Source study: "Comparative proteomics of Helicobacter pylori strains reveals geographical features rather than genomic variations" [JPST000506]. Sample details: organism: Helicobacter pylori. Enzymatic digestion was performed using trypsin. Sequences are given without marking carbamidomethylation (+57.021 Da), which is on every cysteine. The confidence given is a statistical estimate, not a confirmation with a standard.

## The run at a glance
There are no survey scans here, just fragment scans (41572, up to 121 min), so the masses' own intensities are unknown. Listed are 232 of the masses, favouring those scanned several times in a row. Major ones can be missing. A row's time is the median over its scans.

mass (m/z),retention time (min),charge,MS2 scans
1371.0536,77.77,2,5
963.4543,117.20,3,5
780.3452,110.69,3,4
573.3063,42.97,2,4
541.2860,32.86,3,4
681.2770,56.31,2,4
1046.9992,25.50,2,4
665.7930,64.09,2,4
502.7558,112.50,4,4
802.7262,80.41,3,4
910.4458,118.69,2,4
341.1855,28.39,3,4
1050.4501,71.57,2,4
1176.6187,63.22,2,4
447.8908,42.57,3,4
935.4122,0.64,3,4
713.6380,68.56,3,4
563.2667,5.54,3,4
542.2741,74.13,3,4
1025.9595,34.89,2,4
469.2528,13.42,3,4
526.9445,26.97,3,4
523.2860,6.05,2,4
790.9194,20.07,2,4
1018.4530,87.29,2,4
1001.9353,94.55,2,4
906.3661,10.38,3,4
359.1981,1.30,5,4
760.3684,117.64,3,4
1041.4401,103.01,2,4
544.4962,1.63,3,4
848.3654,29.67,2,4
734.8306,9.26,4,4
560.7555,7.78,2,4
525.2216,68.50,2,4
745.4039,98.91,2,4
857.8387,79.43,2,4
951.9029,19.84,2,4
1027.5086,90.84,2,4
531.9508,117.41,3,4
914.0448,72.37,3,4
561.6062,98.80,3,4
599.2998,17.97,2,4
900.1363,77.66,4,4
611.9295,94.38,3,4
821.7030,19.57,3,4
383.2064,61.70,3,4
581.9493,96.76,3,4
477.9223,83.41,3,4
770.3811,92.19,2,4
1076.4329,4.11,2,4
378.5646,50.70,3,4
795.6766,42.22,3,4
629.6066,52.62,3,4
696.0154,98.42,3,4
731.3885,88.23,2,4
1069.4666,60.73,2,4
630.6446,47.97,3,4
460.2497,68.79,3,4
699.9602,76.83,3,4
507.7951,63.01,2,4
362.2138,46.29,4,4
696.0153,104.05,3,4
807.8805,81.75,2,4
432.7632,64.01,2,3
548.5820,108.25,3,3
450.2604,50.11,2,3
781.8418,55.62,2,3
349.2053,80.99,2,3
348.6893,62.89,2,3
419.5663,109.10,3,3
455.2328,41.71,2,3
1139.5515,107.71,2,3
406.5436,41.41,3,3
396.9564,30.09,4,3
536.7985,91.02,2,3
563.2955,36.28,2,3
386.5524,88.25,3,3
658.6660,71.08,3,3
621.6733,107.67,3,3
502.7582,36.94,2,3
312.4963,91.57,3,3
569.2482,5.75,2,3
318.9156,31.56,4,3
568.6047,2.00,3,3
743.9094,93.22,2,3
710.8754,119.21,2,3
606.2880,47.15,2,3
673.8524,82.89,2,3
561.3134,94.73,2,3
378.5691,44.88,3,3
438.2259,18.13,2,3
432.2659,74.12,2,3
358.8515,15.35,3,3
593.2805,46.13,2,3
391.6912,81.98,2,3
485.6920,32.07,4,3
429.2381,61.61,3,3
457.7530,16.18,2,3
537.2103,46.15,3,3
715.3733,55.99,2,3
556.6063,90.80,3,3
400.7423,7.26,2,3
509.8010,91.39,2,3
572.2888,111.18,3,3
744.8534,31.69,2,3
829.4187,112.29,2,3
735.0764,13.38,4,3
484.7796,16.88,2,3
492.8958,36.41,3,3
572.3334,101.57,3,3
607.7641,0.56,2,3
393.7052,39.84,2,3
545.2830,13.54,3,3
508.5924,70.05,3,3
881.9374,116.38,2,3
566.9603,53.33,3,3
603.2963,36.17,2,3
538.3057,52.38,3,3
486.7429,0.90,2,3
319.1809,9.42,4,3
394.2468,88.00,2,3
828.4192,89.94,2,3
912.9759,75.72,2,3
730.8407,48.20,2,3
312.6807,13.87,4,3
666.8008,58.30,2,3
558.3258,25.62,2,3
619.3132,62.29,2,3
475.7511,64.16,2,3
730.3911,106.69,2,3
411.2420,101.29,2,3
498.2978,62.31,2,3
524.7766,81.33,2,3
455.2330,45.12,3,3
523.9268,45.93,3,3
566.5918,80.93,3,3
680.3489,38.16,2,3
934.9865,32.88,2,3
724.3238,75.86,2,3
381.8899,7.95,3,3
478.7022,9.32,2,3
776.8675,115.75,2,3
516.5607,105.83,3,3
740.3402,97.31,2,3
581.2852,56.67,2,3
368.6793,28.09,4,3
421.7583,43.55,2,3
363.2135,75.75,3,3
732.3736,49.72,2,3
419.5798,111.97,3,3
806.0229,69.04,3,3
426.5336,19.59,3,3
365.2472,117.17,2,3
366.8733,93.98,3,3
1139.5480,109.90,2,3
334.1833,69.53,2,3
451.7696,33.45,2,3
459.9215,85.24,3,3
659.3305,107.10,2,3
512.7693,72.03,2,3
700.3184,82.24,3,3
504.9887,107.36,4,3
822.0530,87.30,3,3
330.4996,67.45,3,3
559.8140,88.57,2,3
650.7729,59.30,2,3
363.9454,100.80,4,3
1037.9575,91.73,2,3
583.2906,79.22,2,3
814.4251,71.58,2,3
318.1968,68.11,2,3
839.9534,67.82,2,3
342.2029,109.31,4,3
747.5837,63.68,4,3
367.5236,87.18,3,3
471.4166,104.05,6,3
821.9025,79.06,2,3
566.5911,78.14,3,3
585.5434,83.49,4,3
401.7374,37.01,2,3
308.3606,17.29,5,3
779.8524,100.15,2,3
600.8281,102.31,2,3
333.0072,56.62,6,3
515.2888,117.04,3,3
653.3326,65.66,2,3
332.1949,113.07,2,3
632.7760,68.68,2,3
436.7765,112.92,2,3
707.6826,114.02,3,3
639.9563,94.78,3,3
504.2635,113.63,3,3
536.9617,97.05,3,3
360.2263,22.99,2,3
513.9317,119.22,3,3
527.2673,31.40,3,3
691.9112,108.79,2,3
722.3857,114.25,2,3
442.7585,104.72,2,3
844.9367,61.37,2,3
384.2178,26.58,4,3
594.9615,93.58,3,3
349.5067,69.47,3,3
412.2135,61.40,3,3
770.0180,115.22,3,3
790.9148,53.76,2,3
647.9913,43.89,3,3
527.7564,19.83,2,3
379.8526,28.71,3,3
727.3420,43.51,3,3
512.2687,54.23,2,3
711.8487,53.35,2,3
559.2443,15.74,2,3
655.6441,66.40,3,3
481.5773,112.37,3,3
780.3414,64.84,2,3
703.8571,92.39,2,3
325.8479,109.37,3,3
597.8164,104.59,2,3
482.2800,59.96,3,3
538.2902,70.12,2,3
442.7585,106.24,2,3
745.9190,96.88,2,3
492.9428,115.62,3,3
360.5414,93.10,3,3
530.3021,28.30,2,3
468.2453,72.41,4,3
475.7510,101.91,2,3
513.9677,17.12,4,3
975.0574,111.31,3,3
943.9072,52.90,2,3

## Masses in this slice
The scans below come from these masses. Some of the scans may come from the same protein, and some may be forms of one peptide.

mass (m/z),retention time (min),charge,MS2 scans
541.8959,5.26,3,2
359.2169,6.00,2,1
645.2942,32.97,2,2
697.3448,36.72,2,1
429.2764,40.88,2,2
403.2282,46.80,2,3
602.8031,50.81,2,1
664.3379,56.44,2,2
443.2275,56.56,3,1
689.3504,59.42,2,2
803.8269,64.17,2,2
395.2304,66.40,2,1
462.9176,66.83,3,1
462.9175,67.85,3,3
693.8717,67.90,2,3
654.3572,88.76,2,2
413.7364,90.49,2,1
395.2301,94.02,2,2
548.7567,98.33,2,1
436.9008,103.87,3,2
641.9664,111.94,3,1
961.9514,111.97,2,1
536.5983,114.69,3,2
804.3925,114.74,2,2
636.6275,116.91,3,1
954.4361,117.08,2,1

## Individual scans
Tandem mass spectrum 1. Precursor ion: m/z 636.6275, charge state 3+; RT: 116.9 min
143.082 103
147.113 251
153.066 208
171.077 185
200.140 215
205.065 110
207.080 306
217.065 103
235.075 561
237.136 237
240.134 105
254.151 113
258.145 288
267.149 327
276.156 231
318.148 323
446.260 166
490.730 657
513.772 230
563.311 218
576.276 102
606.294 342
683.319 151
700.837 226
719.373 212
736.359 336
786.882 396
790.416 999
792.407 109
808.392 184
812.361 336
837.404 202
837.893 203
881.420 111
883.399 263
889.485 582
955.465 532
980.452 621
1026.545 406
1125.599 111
ID: M(+15.99)STTACDVHVAICGIEK [very strong]
From: Iron-sulfur cluster-binding protein (DD776_01115, A0A438W3E0)
Identified fragments:
m/z 147.11: y1
m/z 171.08: b2-CH4SO
m/z 207.08: a2
m/z 217.07: b2-H2O
m/z 235.08: b2
m/z 237.14: internal VH
m/z 258.15: y2-H2O
m/z 276.16: y2
m/z 446.26: y4
m/z 513.77: y9²⁺
m/z 563.31: y10²⁺
m/z 606.29: y5
m/z 700.84: y12²⁺
m/z 719.37: y6
m/z 736.36: y13²⁺
m/z 786.88: y14²⁺
m/z 790.42: y7
m/z 837.40: y15²⁺
m/z 889.49: y8
m/z 1026.55: y9
m/z 1125.60: y10

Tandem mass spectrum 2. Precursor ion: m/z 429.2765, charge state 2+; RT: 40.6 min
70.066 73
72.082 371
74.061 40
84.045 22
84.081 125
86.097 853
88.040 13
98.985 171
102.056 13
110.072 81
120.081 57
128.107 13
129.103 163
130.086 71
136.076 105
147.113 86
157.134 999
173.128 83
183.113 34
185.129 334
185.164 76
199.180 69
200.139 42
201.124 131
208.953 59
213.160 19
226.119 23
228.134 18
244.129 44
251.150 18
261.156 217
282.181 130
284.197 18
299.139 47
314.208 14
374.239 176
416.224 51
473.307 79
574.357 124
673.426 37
ID: ALVTVINK [very strong]
From: Sodium:calcium antiporter (BB468_04475, A0AB36S3F7)
Identified fragments:
m/z 72.08: imm(V)
m/z 74.06: imm(T)
m/z 84.08: imm(K-NH3)
m/z 86.10: imm(L/I)
m/z 129.10: y1-H2O
m/z 130.09: y1-NH3
m/z 147.11: y1
m/z 157.13: a2
m/z 173.13: internal VT-CO
m/z 183.11: internal VT-H2O
m/z 185.13: b2
m/z 185.16: internal LV-CO
m/z 200.14: internal IN-CO
m/z 201.12: internal VT
m/z 213.16: internal LV
m/z 228.13: internal IN
m/z 244.13: y2-NH3
m/z 261.16: y2
m/z 284.20: b3
m/z 314.21: internal LVT
m/z 374.24: y3
m/z 473.31: y4
m/z 574.36: y5
m/z 673.43: y6

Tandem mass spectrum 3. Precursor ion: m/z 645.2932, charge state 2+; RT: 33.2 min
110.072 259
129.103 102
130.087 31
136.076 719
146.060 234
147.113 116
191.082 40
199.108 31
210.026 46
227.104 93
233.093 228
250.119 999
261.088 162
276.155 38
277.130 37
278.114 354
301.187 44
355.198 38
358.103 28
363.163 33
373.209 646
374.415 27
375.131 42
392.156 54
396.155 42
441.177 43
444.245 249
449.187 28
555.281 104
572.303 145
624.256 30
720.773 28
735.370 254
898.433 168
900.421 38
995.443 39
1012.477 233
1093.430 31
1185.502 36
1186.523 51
ID: NYNYYQAPEK [very strong]
From: Sodium:calcium antiporter (BB468_04475, A0AB36S3F7)
Identified fragments:
m/z 129.10: y1-H2O
m/z 130.09: y1-NH3
m/z 136.08: imm(Y)
m/z 147.11: y1
m/z 199.11: internal PE-CO
m/z 227.10: internal PE
m/z 250.12: a2
m/z 261.09: b2-NH3
m/z 276.16: y2
m/z 278.11: b2
m/z 355.20: y3-H2O
m/z 373.21: y3
m/z 375.13: b3-NH3
m/z 392.16: b3
m/z 441.18: internal YNY
m/z 444.25: y4
m/z 555.28: y5-NH3
m/z 572.30: y5
m/z 735.37: y6
m/z 898.43: y7
m/z 995.44: y8-NH3
m/z 1012.48: y8

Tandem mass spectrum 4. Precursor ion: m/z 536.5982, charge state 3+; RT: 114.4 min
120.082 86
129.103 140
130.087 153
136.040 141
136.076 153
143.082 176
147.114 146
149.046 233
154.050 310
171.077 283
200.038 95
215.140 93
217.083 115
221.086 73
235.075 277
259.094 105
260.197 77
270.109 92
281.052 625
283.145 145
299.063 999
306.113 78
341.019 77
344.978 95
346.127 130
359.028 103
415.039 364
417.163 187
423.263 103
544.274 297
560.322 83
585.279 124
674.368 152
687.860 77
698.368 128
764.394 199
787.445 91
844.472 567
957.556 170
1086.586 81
ID: SM(+15.99)ASEEIGLNHYLK [very strong]
From: Iron-sulfur cluster-binding protein (DD776_01115, A0A438W3E0)
Identified fragments:
m/z 129.10: y1-H2O
m/z 130.09: y1-NH3
m/z 136.08: imm(Y)
m/z 147.11: y1
m/z 171.08: b2-CH4SO
m/z 235.08: b2
m/z 260.20: y2
m/z 306.11: b3
m/z 346.13: internal SEE
m/z 417.16: internal ASEE
m/z 423.26: y3
m/z 560.32: y4
m/z 674.37: y5
m/z 787.45: y6
m/z 844.47: y7
m/z 957.56: y8

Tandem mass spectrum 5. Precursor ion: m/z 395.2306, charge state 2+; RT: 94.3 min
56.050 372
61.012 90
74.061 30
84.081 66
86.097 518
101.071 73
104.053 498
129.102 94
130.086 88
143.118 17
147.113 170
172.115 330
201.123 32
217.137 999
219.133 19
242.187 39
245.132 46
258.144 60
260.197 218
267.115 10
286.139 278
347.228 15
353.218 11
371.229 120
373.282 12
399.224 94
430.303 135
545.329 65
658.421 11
ID: MIDGLIK [very strong]
From: Phosphoheptose isomerase (gmhA, A0A1V3BCX8)
Identified fragments:
m/z 84.08: imm(K-NH3)
m/z 86.10: imm(L/I)
m/z 104.05: imm(M)
m/z 129.10: y1-H2O
m/z 130.09: y1-NH3
m/z 147.11: y1
m/z 217.14: a2
m/z 242.19: y2-H2O
m/z 245.13: b2
m/z 260.20: y2
m/z 286.14: internal IDG
m/z 373.28: y3
m/z 399.22: internal IDGL
m/z 430.30: y4
m/z 545.33: y5

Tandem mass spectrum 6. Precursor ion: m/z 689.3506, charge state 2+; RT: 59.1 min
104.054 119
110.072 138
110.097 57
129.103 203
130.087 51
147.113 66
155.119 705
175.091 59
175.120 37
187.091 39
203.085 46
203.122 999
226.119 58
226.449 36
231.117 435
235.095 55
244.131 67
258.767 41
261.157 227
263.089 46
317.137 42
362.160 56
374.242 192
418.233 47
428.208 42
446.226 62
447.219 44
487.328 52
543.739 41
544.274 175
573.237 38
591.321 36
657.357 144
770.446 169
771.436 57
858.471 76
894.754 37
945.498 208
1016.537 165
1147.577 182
ID: VMMASNEQIINK [strong]
From: Sodium:calcium antiporter (BB468_04475, A0AB36S3F7)
Identified fragments:
m/z 104.05: imm(M)
m/z 129.10: y1-H2O
m/z 130.09: y1-NH3
m/z 147.11: y1
m/z 175.09: internal MA-CO
m/z 203.09: internal MA
m/z 203.12: a2
m/z 231.12: b2
m/z 235.10: internal MM-CO
m/z 244.13: y2-NH3
m/z 261.16: y2
m/z 263.09: internal MM
m/z 362.16: b3
m/z 374.24: y3
m/z 487.33: y4
m/z 858.47: y7
m/z 945.50: y8
m/z 1016.54: y9
m/z 1147.58: y10

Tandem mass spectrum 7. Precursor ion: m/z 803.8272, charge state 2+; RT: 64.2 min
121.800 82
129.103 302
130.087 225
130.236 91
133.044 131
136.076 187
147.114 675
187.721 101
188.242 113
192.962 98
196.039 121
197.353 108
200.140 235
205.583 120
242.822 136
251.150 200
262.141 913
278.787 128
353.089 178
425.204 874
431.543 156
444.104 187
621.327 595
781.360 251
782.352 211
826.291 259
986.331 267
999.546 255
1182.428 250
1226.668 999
ID: CGTCLN(-17.03)HCPVYDK [very weak]
From: Iron-sulfur cluster-binding protein (DD776_01115, A0A438W3E0), if the peptide is right
Identified fragments:
m/z 129.10: y1-H2O
m/z 130.09: y1-NH3
m/z 133.04: a1
m/z 136.08: imm(Y)
m/z 147.11: y1
m/z 262.14: y2
m/z 425.20: y3
m/z 621.33: y5
m/z 781.36: y6
m/z 826.29: b7
m/z 986.33: b8

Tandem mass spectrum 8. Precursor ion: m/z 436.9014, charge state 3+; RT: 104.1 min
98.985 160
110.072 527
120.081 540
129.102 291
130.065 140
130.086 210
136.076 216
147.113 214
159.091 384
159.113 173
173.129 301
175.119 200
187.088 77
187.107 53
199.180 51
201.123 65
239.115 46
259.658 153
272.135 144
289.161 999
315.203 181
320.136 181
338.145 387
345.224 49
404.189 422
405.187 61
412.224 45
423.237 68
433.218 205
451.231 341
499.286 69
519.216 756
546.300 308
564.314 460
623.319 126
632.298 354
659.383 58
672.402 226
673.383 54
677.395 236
ID: EAHIILLDN(+0.98)NR [very strong]
From: Iron-sulfur cluster-binding protein (DD776_01115, A0A438W3E0)
Identified fragments:
m/z 110.07: imm(H)
m/z 175.12: y1
m/z 272.14: y2-NH3
m/z 289.16: y2
m/z 320.14: b3-H2O
m/z 338.15: b3
m/z 404.19: y3
m/z 423.24: a4
m/z 433.22: b4-H2O
m/z 451.23: b4
m/z 519.22: y4
m/z 546.30: b5-H2O
m/z 564.31: b5
m/z 632.30: y5
m/z 659.38: b6-H2O
m/z 677.40: b6

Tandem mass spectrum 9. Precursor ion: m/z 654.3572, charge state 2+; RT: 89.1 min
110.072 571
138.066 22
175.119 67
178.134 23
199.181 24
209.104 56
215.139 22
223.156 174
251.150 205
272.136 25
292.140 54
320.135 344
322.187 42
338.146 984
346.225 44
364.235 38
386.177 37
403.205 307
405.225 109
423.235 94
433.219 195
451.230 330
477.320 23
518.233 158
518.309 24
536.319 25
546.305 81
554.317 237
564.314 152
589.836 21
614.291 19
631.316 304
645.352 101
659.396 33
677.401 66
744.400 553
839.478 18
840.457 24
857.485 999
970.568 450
Against scan 8, this peptide measures about 0.98 Da lighter. Recurring here: that scan's b3, b4, b5, b6 and y1. Moved by the same mass: that scan's y3 to 403.21, y4 to 518.23, y5 to 631.32.
ID: EAHIILLDNNR [very strong]
From: Iron-sulfur cluster-binding protein (DD776_01115, A0A438W3E0)
Identified fragments:
m/z 110.07: imm(H)
m/z 175.12: y1
m/z 209.10: internal AH
m/z 223.16: internal HI-CO
m/z 251.15: internal HI
m/z 272.14: y2-NH3
m/z 320.14: b3-H2O
m/z 322.19: internal AHI
m/z 338.15: b3
m/z 364.24: internal HII
m/z 386.18: y3-NH3
m/z 403.21: y3
m/z 423.24: a4
m/z 433.22: b4-H2O
m/z 451.23: b4
m/z 477.32: internal HIIL
m/z 518.23: y4
m/z 536.32: a5
m/z 546.31: b5-H2O
m/z 554.32: y9²⁺
m/z 564.31: b5
m/z 589.84: y10²⁺
m/z 614.29: y5-NH3
m/z 631.32: y5
m/z 645.35: parent-H2O²⁺
m/z 677.40: b6
m/z 744.40: y6
m/z 839.48: y7-H2O
m/z 840.46: y7-NH3
m/z 857.49: y7
m/z 970.57: y8

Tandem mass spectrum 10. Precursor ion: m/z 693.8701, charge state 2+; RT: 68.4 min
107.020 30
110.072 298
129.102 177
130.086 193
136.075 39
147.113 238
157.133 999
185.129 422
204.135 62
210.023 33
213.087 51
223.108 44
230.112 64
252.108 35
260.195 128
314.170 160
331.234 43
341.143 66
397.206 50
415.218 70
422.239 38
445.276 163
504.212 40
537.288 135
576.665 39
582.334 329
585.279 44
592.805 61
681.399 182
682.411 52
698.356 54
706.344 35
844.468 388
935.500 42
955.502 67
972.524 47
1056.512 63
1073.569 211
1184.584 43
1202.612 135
ID: ALETQYVHNALK [very strong]
From: Sodium:calcium antiporter (BB468_04475, A0AB36S3F7)
Identified fragments:
m/z 110.07: imm(H)
m/z 129.10: y1-H2O
m/z 130.09: y1-NH3
m/z 136.08: imm(Y)
m/z 147.11: y1
m/z 157.13: a2
m/z 185.13: b2
m/z 230.11: internal TQ
m/z 252.11: internal HN
m/z 260.20: y2
m/z 314.17: b3
m/z 331.23: y3
m/z 397.21: b4-H2O
m/z 415.22: b4
m/z 445.28: y4
m/z 537.29: y9²⁺
m/z 582.33: y5
m/z 592.81: y10-H2O²⁺
m/z 681.40: y6
m/z 706.34: b6
m/z 844.47: y7
m/z 955.50: y8-NH3
m/z 972.52: y8
m/z 1056.51: b9
m/z 1073.57: y9
m/z 1202.61: y10

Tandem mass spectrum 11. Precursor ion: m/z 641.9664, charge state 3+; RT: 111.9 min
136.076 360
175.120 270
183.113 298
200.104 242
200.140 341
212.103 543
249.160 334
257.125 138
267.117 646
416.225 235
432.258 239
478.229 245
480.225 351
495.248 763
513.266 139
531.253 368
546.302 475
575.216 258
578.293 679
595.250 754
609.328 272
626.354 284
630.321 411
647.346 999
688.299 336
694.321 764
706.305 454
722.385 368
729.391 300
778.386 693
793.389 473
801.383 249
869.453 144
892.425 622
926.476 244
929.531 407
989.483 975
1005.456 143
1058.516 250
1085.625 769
ID: LSM(+15.99)TDAAIDPNMTNSGLR at M+1 [strong]
From: Sodium:calcium antiporter (BB468_04475, A0AB36S3F7)
Identified fragments:
m/z 175.12: y1
m/z 183.11: b2-H2O
m/z 212.10: internal PN
m/z 432.26: y4
m/z 495.25: y9²⁺
m/z 546.30: y5
m/z 630.32: y6-NH3
m/z 647.35: y6
m/z 688.30: b7-H2O
m/z 706.31: b7
m/z 778.39: y7
m/z 801.38: b8-H2O
m/z 892.43: y8
m/z 989.48: y9

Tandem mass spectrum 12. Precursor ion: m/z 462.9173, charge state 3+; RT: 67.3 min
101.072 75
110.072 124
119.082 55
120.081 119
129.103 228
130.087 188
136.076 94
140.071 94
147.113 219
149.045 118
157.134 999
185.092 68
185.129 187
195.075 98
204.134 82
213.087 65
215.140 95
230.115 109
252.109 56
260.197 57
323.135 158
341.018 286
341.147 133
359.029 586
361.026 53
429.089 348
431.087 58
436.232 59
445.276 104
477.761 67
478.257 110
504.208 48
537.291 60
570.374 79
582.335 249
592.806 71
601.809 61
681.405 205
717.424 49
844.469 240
The same neutral mass as scan 10, in a different charge state. Shared peaks include that scan's b2, y1, y2, y4, y5, y6, y7 and y9²⁺.
ID: ALETQYVHNALK [very strong]
From: Sodium:calcium antiporter (BB468_04475, A0AB36S3F7)
Identified fragments:
m/z 101.07: imm(Q)
m/z 110.07: imm(H)
m/z 129.10: y1-H2O
m/z 130.09: y1-NH3
m/z 136.08: imm(Y)
m/z 147.11: y1
m/z 157.13: a2
m/z 185.13: b2
m/z 230.12: internal TQ
m/z 252.11: internal HN
m/z 260.20: y2
m/z 436.23: internal HNAL
m/z 445.28: y4
m/z 478.26: y8-NH3²⁺
m/z 537.29: y9²⁺
m/z 582.34: y5
m/z 592.81: y10-H2O²⁺
m/z 601.81: y10²⁺
m/z 681.41: y6
m/z 844.47: y7

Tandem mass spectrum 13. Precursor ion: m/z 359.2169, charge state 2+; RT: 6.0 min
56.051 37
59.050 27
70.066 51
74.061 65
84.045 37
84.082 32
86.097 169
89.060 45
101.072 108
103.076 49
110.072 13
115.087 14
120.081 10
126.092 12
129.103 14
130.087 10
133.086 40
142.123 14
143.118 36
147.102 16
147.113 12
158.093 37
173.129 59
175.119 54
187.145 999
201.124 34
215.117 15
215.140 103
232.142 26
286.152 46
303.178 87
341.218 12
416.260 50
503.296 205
ID: TLSLAGR [very strong]
From: Phosphoheptose isomerase (gmhA, A0A1V3BCX8)
Identified fragments:
m/z 74.06: a1
m/z 86.10: imm(L/I)
m/z 158.09: y1-NH3
m/z 173.13: internal LS-CO
m/z 175.12: y1
m/z 187.15: a2
m/z 201.12: internal LS
m/z 215.12: y2-NH3
m/z 215.14: b2
m/z 232.14: y2
m/z 286.15: y3-NH3
m/z 303.18: y3
m/z 416.26: y4
m/z 503.30: y5

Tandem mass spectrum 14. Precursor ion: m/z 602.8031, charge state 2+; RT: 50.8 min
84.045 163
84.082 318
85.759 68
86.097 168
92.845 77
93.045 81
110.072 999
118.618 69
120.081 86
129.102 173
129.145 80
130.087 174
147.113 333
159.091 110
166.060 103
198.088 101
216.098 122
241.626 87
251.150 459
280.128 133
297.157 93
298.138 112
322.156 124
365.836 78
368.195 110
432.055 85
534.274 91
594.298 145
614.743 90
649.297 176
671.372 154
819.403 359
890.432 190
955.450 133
ID: QSVAGLDNCIK [very strong]
From: HD family hydrolase (F7218_07330, A0A7K1P1Z8)
Identified fragments:
m/z 84.05: imm(Q-NH3)
m/z 84.08: imm(K-NH3)
m/z 86.10: imm(L/I)
m/z 129.10: y1-H2O
m/z 130.09: y1-NH3
m/z 147.11: y1
m/z 198.09: b2-H2O
m/z 216.10: b2
m/z 297.16: b3-H2O
m/z 298.14: b3-NH3
m/z 368.20: b4-H2O
m/z 534.27: y4
m/z 594.30: parent-NH3²⁺
m/z 649.30: y5
m/z 819.40: y7
m/z 890.43: y8

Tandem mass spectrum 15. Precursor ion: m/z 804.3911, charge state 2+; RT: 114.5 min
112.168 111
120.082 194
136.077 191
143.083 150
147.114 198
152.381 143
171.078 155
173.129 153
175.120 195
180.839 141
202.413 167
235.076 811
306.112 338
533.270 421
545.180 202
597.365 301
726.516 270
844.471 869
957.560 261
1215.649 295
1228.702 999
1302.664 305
The same neutral mass as scan 4, at another charge and at about the same time. The peaks in common include scan 4's b2, b3, y1, y7 and y8.
ID: SM(+15.99)ASEEIGLNHYLK [strong]
From: Iron-sulfur cluster-binding protein (DD776_01115, A0A438W3E0)
Identified fragments:
m/z 136.08: imm(Y)
m/z 147.11: y1
m/z 171.08: b2-CH4SO
m/z 235.08: b2
m/z 306.11: b3
m/z 844.47: y7
m/z 957.56: y8
m/z 1215.65: y10
m/z 1302.66: y11

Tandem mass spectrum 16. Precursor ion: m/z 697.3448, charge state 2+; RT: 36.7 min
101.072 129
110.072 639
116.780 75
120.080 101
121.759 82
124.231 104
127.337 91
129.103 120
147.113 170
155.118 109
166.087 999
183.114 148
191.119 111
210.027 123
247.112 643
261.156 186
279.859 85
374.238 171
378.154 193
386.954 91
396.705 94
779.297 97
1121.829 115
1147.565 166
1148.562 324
Relative to scan 6, this peptide measures about 15.99 Da heavier. Shared peaks include that scan's y1, y2, y3 and y10. Moved by the same mass: that scan's b2 to 247.11, b3 to 378.15.
ID: VM(+15.99)MASNEQIINK [very strong]
From: Sodium:calcium antiporter (BB468_04475, A0AB36S3F7)
Identified fragments:
m/z 101.07: imm(Q)
m/z 129.10: y1-H2O
m/z 147.11: y1
m/z 183.11: b2-CH4SO
m/z 247.11: b2
m/z 261.16: y2
m/z 374.24: y3
m/z 378.15: b3
m/z 779.30: b7
m/z 1147.57: y10

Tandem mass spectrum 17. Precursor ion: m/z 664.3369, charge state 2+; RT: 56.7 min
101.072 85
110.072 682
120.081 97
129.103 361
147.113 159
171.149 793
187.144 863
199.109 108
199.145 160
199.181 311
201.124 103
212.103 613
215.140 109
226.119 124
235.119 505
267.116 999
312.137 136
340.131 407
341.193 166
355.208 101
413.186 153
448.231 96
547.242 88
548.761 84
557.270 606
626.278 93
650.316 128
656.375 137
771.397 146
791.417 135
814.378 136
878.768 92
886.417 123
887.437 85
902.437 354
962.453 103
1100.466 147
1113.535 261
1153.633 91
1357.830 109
ID: TLPNMDTSLHAK [very strong]
From: Iron-sulfur cluster-binding protein (DD776_01115, A0A438W3E0)
Identified fragments:
m/z 110.07: imm(H)
m/z 129.10: y1-H2O
m/z 147.11: y1
m/z 187.14: a2
m/z 201.12: y2-NH3
m/z 215.14: b2
m/z 355.21: y3
m/z 548.76: y10-NH3²⁺
m/z 557.27: b5
m/z 656.38: y6
m/z 771.40: y7
m/z 902.44: y8
m/z 1113.54: y10

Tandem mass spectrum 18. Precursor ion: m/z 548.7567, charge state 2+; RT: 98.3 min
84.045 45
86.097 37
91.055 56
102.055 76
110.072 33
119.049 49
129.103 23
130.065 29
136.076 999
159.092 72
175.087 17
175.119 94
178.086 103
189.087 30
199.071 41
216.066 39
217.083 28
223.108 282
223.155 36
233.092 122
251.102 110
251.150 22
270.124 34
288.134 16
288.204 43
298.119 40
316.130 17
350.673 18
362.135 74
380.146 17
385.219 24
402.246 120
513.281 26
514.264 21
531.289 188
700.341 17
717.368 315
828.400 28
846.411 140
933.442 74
ID: YSEWENLR [very strong]
From: Iron-sulfur cluster-binding protein (DD776_01115, A0A438W3E0)
Identified fragments:
m/z 84.05: imm(E-H2O)
m/z 86.10: imm(L/I)
m/z 102.06: imm(E)
m/z 136.08: imm(Y)
m/z 159.09: imm(W)
m/z 175.12: y1
m/z 189.09: internal SE-CO
m/z 199.07: internal SE-H2O
m/z 217.08: internal SE
m/z 223.11: a2
m/z 233.09: b2-H2O
m/z 251.10: b2
m/z 288.13: internal EW-CO
m/z 288.20: y2
m/z 298.12: internal EW-H2O
m/z 316.13: internal EW
m/z 350.67: y5-NH3²⁺
m/z 362.14: b3-H2O
m/z 380.15: b3
m/z 385.22: y3-NH3
m/z 402.25: y3
m/z 513.28: y4-H2O
m/z 514.26: y4-NH3
m/z 531.29: y4
m/z 700.34: y5-NH3
m/z 717.37: y5
m/z 828.40: y6-H2O
m/z 846.41: y6
m/z 933.44: y7

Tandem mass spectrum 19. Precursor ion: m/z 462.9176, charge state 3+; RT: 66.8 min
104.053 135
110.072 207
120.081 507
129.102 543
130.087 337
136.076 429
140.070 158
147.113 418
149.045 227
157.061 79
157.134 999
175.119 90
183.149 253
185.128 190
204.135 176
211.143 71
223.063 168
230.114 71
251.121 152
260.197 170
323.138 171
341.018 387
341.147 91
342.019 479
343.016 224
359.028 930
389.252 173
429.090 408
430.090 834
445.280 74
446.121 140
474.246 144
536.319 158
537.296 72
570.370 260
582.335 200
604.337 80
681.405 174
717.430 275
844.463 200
Same precursor as scan 12. The peaks in common include scan 12's b2, y1, y2, y4, y5, y6, y7 and y9²⁺.
ID: ALETQYVHNALK [very strong]
From: Sodium:calcium antiporter (BB468_04475, A0AB36S3F7)
Identified fragments:
m/z 110.07: imm(H)
m/z 129.10: y1-H2O
m/z 130.09: y1-NH3
m/z 136.08: imm(Y)
m/z 147.11: y1
m/z 157.13: a2
m/z 185.13: b2
m/z 260.20: y2
m/z 445.28: y4
m/z 537.30: y9²⁺
m/z 582.34: y5
m/z 681.41: y6
m/z 844.46: y7

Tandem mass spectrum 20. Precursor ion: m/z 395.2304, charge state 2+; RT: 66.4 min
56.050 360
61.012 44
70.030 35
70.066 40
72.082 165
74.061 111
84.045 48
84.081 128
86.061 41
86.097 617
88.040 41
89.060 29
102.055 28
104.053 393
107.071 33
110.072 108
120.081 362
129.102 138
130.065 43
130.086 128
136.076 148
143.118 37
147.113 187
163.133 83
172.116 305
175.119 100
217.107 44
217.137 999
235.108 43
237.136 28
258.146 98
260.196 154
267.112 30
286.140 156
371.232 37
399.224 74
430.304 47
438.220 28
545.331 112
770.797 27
The same precursor as scan 5, but 28 min earlier. Recurring here: that scan's y1, y2, y4 and y5.
ID: MIDGLIK [strong]
From: Phosphoheptose isomerase (gmhA, A0A1V3BCX8)
Identified fragments:
m/z 84.08: imm(K-NH3)
m/z 86.10: imm(L/I)
m/z 88.04: imm(D)
m/z 104.05: imm(M)
m/z 129.10: y1-H2O
m/z 130.09: y1-NH3
m/z 147.11: y1
m/z 217.14: a2
m/z 260.20: y2
m/z 286.14: internal IDG
m/z 399.22: internal IDGL
m/z 430.30: y4
m/z 545.33: y5

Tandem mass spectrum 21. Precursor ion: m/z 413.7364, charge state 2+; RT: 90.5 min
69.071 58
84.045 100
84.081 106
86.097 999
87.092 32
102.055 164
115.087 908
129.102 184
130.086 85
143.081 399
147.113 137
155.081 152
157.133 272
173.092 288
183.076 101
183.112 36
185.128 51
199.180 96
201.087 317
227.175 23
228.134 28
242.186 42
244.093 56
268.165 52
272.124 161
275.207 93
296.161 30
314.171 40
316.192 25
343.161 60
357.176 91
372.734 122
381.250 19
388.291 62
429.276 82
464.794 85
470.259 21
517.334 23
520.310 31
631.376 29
ID: (-17.03)-QVEALGVK [weak]
From: Phosphoheptose isomerase (gmhA, A0A1V3BCX8), if the peptide is right
Identified fragments:
m/z 84.05: a1
m/z 84.08: imm(K-NH3)
m/z 86.10: imm(L/I)
m/z 102.06: imm(E)
m/z 129.10: y1-H2O
m/z 130.09: y1-NH3
m/z 147.11: y1
m/z 183.11: a2
m/z 296.16: internal EAL-H2O
m/z 314.17: internal EAL

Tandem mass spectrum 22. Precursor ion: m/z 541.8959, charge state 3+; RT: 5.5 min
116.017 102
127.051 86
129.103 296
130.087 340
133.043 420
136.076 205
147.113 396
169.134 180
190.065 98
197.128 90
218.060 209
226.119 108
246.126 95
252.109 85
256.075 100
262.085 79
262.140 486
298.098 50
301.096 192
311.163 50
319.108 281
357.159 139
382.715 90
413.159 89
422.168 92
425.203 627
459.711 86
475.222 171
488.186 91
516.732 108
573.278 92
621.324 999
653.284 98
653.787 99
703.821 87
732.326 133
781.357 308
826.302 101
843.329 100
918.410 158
ID: CGTCLNHCPVYDK [very strong]
From: Iron-sulfur cluster-binding protein (DD776_01115, A0A438W3E0)
Identified fragments:
m/z 129.10: y1-H2O
m/z 130.09: y1-NH3
m/z 133.04: a1
m/z 136.08: imm(Y)
m/z 147.11: y1
m/z 169.13: internal PV-CO
m/z 190.07: a2
m/z 197.13: internal PV
m/z 218.06: b2
m/z 252.11: internal NH
m/z 262.09: internal TC
m/z 262.14: y2
m/z 298.10: internal HC
m/z 301.10: b3-H2O
m/z 311.16: y5²⁺
m/z 319.11: b3
m/z 357.16: internal CPV
m/z 413.16: b7-H2O²⁺
m/z 422.17: b7²⁺
m/z 425.20: y3
m/z 459.71: y7²⁺
m/z 475.22: internal PVYD
m/z 516.73: y8²⁺
m/z 573.28: y9²⁺
m/z 621.32: y5
m/z 653.28: y10²⁺
m/z 653.79: y10²⁺ iso1
m/z 703.82: y11²⁺
m/z 732.33: y12²⁺
m/z 781.36: y6
m/z 826.30: b7-NH3
m/z 843.33: b7
m/z 918.41: y7

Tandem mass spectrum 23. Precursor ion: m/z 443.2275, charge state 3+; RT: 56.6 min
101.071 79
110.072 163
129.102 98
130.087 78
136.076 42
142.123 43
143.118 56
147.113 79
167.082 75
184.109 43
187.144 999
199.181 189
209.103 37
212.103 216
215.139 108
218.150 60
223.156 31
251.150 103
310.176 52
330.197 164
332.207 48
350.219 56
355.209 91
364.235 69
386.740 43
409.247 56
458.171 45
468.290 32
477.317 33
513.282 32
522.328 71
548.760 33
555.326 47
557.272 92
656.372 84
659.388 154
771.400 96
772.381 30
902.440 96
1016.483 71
Same neutral mass as scan 17, in a different charge state and at about the same time. Recurring here: that scan's b2, b5, y1, y3, y6, y7 and y8.
ID: TLPNMDTSLHAK [very strong]
From: Iron-sulfur cluster-binding protein (DD776_01115, A0A438W3E0)
Identified fragments:
m/z 110.07: imm(H)
m/z 129.10: y1-H2O
m/z 130.09: y1-NH3
m/z 147.11: y1
m/z 184.11: internal PN-CO
m/z 187.14: a2
m/z 209.10: internal HA
m/z 212.10: internal PN
m/z 215.14: b2
m/z 218.15: y2
m/z 223.16: internal LH-CO
m/z 251.15: internal LH
m/z 355.21: y3
m/z 458.17: internal PNMD
m/z 468.29: y4
m/z 548.76: y10-NH3²⁺
m/z 555.33: y5
m/z 557.27: b5
m/z 656.37: y6
m/z 771.40: y7
m/z 902.44: y8
m/z 1016.48: y9

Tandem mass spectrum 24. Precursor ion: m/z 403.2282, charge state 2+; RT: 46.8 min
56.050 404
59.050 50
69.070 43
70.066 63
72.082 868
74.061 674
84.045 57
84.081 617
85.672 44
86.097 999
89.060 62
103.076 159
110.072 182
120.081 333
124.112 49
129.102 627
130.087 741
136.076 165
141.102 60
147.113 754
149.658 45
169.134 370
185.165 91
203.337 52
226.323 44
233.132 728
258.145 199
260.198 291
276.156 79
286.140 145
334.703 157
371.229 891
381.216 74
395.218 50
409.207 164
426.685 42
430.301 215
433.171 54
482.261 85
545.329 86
Compared with scan 5, the neutral mass is about 16.00 Da heavier. Shared peaks include that scan's y1, y2, y4 and y5.
ID: M(+15.99)IDGLIK [very strong]
From: Phosphoheptose isomerase (gmhA, A0A1V3BCX8)
Identified fragments:
m/z 84.08: imm(K-NH3)
m/z 86.10: imm(L/I)
m/z 129.10: y1-H2O
m/z 130.09: y1-NH3
m/z 147.11: y1
m/z 233.13: a2
m/z 260.20: y2
m/z 286.14: internal IDG
m/z 371.23: parent-CH4SO²⁺
m/z 430.30: y4
m/z 433.17: b4
m/z 482.26: b5-CH4SO
m/z 545.33: y5

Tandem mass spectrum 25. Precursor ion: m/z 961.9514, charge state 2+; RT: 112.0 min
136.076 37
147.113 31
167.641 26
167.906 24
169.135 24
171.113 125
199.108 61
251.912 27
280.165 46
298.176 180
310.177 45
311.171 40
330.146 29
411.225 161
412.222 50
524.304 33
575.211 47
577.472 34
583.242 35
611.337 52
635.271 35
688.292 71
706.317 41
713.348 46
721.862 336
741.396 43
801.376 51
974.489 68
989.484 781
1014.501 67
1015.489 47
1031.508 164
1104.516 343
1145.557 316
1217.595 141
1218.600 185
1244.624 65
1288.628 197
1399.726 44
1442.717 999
ID: LSM(+15.99)TDAAIDPNMTNSGLR [weak]
From: Sodium:calcium antiporter (BB468_04475, A0AB36S3F7), if the peptide is right
Identified fragments:
m/z 330.15: b3-H2O
m/z 635.27: b6
m/z 688.29: b7-H2O
m/z 706.32: b7
m/z 801.38: b8-H2O
m/z 989.48: y9
m/z 1104.52: y10
m/z 1217.60: y11
m/z 1218.60: y11 iso1
m/z 1288.63: y12

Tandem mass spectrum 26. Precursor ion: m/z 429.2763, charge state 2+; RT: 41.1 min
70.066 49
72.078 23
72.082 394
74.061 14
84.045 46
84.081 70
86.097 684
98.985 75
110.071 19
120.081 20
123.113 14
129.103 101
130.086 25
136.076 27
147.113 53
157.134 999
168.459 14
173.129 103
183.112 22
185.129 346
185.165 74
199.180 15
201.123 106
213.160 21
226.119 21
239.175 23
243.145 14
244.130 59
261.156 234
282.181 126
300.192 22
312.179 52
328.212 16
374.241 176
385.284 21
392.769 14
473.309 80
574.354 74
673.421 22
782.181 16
The same precursor as scan 2. Shared peaks include that scan's b2, y1, y2, y3, y4, y5 and y6.
ID: ALVTVINK [very strong]
From: Sodium:calcium antiporter (BB468_04475, A0AB36S3F7)
Identified fragments:
m/z 72.08: imm(V)
m/z 74.06: imm(T)
m/z 84.08: imm(K-NH3)
m/z 86.10: imm(L/I)
m/z 129.10: y1-H2O
m/z 130.09: y1-NH3
m/z 147.11: y1
m/z 157.13: a2
m/z 173.13: internal VT-CO
m/z 183.11: internal VT-H2O
m/z 185.13: b2
m/z 185.17: internal LV-CO
m/z 201.12: internal VT
m/z 213.16: internal LV
m/z 243.15: y2-H2O
m/z 244.13: y2-NH3
m/z 261.16: y2
m/z 282.18: internal VTV-H2O
m/z 300.19: internal VTV
m/z 328.21: y6-H2O²⁺
m/z 374.24: y3
m/z 473.31: y4
m/z 574.35: y5
m/z 673.42: y6

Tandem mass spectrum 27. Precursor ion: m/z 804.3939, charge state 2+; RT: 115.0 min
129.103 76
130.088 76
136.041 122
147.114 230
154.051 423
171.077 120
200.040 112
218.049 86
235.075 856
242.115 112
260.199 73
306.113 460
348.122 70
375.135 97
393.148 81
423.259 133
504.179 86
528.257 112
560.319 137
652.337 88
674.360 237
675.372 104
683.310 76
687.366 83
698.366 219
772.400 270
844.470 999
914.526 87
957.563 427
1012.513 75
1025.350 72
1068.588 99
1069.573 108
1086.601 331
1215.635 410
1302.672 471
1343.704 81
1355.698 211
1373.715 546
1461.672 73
The same neutral mass as scan 4, in a different charge state. Recurring here: that scan's b3, y1, y2, y3, y4, y5, y7 and y8.
ID: SM(+15.99)ASEEIGLNHYLK [very strong]
From: Iron-sulfur cluster-binding protein (DD776_01115, A0A438W3E0)
Identified fragments:
m/z 129.10: y1-H2O
m/z 130.09: y1-NH3
m/z 147.11: y1
m/z 171.08: b2-CH4SO
m/z 235.08: b2
m/z 242.12: b3-CH4SO
m/z 260.20: y2
m/z 306.11: b3
m/z 375.14: b4-H2O
m/z 393.15: b4
m/z 423.26: y3
m/z 504.18: b5-H2O
m/z 528.26: internal LNHY
m/z 560.32: y4
m/z 674.36: y5
m/z 687.37: y12²⁺
m/z 844.47: y7
m/z 957.56: y8
m/z 1068.59: y9-H2O
m/z 1069.57: y9-NH3
m/z 1086.60: y9
m/z 1215.64: y10
m/z 1302.67: y11
m/z 1355.70: y12-H2O
m/z 1373.72: y12
m/z 1461.67: b13

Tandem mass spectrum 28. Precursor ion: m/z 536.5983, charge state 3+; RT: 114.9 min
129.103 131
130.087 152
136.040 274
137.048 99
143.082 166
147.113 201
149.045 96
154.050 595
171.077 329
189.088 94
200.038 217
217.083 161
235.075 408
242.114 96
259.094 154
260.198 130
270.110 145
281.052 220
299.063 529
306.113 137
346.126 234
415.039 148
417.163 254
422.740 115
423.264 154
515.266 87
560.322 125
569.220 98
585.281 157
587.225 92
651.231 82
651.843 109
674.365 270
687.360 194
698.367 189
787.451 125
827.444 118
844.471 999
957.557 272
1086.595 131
Same neutral mass as scan 27, in a different charge state and at about the same time. Shared peaks include that scan's y2, y3, y4, y5, y7, y8, y9 and y12²⁺.
ID: SM(+15.99)ASEEIGLNHYLK [very strong]
From: Iron-sulfur cluster-binding protein (DD776_01115, A0A438W3E0)
Identified fragments:
m/z 129.10: y1-H2O
m/z 130.09: y1-NH3
m/z 147.11: y1
m/z 171.08: b2-CH4SO
m/z 189.09: internal SE-CO
m/z 217.08: internal SE
m/z 235.08: b2
m/z 242.11: b3-CH4SO
m/z 259.09: internal EE
m/z 260.20: y2
m/z 306.11: b3
m/z 346.13: internal SEE
m/z 417.16: internal ASEE
m/z 422.74: y7²⁺
m/z 423.26: y3
m/z 515.27: parent-CH4SO³⁺
m/z 560.32: y4
m/z 651.23: b6
m/z 651.84: y11²⁺
m/z 674.37: y5
m/z 687.36: y12²⁺
m/z 787.45: y6
m/z 827.44: y7-NH3
m/z 844.47: y7
m/z 957.56: y8
m/z 1086.60: y9

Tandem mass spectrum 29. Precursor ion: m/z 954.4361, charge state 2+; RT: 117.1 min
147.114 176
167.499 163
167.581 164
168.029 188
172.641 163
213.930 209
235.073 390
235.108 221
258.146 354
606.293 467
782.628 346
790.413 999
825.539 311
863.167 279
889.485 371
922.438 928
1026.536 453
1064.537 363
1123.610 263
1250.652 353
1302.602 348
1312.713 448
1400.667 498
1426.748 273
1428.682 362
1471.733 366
Same neutral mass as scan 1, at another charge and at about the same time. The peaks in common include that scan's b2, y1, y5, y7, y8 and y9.
ID: M(+15.99)STTACDVHVAICGIEK [strong]
From: Iron-sulfur cluster-binding protein (DD776_01115, A0A438W3E0)
Identified fragments:
m/z 147.11: y1
m/z 235.07: b2
m/z 258.15: y2-H2O
m/z 606.29: y5
m/z 790.41: y7
m/z 889.49: y8
m/z 922.44: parent-CH4SO²⁺
m/z 1026.54: y9
m/z 1302.60: b12
m/z 1400.67: y12

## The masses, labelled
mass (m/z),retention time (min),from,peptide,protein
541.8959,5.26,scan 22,CGTCLNHCPVYDK,Iron-sulfur cluster-binding protein (A0A438W3E0)
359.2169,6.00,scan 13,TLSLAGR,gmhA
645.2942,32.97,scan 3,NYNYYQAPEK,Sodium:calcium antiporter (A0AB36S3F7)
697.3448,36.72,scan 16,VM(+15.99)MASNEQIINK,Sodium:calcium antiporter (A0AB36S3F7)
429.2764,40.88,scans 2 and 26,ALVTVINK,Sodium:calcium antiporter (A0AB36S3F7)
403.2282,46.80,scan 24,M(+15.99)IDGLIK,gmhA
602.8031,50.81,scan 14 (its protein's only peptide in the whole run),QSVAGLDNCIK,HD family hydrolase (A0A7K1P1Z8) (rests on one peptide)
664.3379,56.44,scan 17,TLPNMDTSLHAK,Iron-sulfur cluster-binding protein (A0A438W3E0)
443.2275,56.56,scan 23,TLPNMDTSLHAK,Iron-sulfur cluster-binding protein (A0A438W3E0)
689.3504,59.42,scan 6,VMMASNEQIINK,Sodium:calcium antiporter (A0AB36S3F7)
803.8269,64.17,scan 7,CGTCLN(-17.03)HCPVYDK (only a guess),"Iron-sulfur cluster-binding protein (A0A438W3E0), if the peptide is right"
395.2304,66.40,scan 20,MIDGLIK,gmhA
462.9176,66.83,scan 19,ALETQYVHNALK,Sodium:calcium antiporter (A0AB36S3F7)
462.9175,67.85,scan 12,ALETQYVHNALK,Sodium:calcium antiporter (A0AB36S3F7)
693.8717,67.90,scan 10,ALETQYVHNALK,Sodium:calcium antiporter (A0AB36S3F7)
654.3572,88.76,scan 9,EAHIILLDNNR,Iron-sulfur cluster-binding protein (A0A438W3E0)
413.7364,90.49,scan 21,(-17.03)-QVEALGVK (uncertain),"gmhA, if the peptide is right"
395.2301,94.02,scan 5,MIDGLIK,gmhA
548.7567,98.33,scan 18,YSEWENLR,Iron-sulfur cluster-binding protein (A0A438W3E0)
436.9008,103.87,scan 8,EAHIILLDN(+0.98)NR,Iron-sulfur cluster-binding protein (A0A438W3E0)
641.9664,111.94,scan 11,LSM(+15.99)TDAAIDPNMTNSGLR at M+1,Sodium:calcium antiporter (A0AB36S3F7)
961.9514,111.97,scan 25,LSM(+15.99)TDAAIDPNMTNSGLR (uncertain),"Sodium:calcium antiporter (A0AB36S3F7), if the peptide is right"
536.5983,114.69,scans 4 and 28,SM(+15.99)ASEEIGLNHYLK,Iron-sulfur cluster-binding protein (A0A438W3E0)
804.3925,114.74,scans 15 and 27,SM(+15.99)ASEEIGLNHYLK,Iron-sulfur cluster-binding protein (A0A438W3E0)
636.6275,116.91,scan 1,M(+15.99)STTACDVHVAICGIEK,Iron-sulfur cluster-binding protein (A0A438W3E0)
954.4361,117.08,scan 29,M(+15.99)STTACDVHVAICGIEK,Iron-sulfur cluster-binding protein (A0A438W3E0)

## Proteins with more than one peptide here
- Scans 1, 4, 8, 9, 15, 17, 18, 22, 23, 27, 28 and 29: 6 peptides of Iron-sulfur cluster-binding protein (DD776_01115, A0A438W3E0). These scans cover residues 46-53, 115-128, 228-244, 289-299, 317-329 and 460-471 of its 481 residues. Scan 7 may belong here too.
- Scans 2, 3, 6, 10, 11, 12, 16, 19 and 26: 5 peptides of Sodium:calcium antiporter (BB468_04475, A0AB36S3F7). These scans cover residues 354-365, 382-393, 400-409, 448-465 and 483-490 of its 522 residues. Scan 25 may belong here too.
- Scans 5, 13, 20 and 24: 2 peptides of Phosphoheptose isomerase (gmhA, A0A1V3BCX8). These scans cover residues 1-7 and 140-146 of its 192 residues. Scan 21 may belong here too.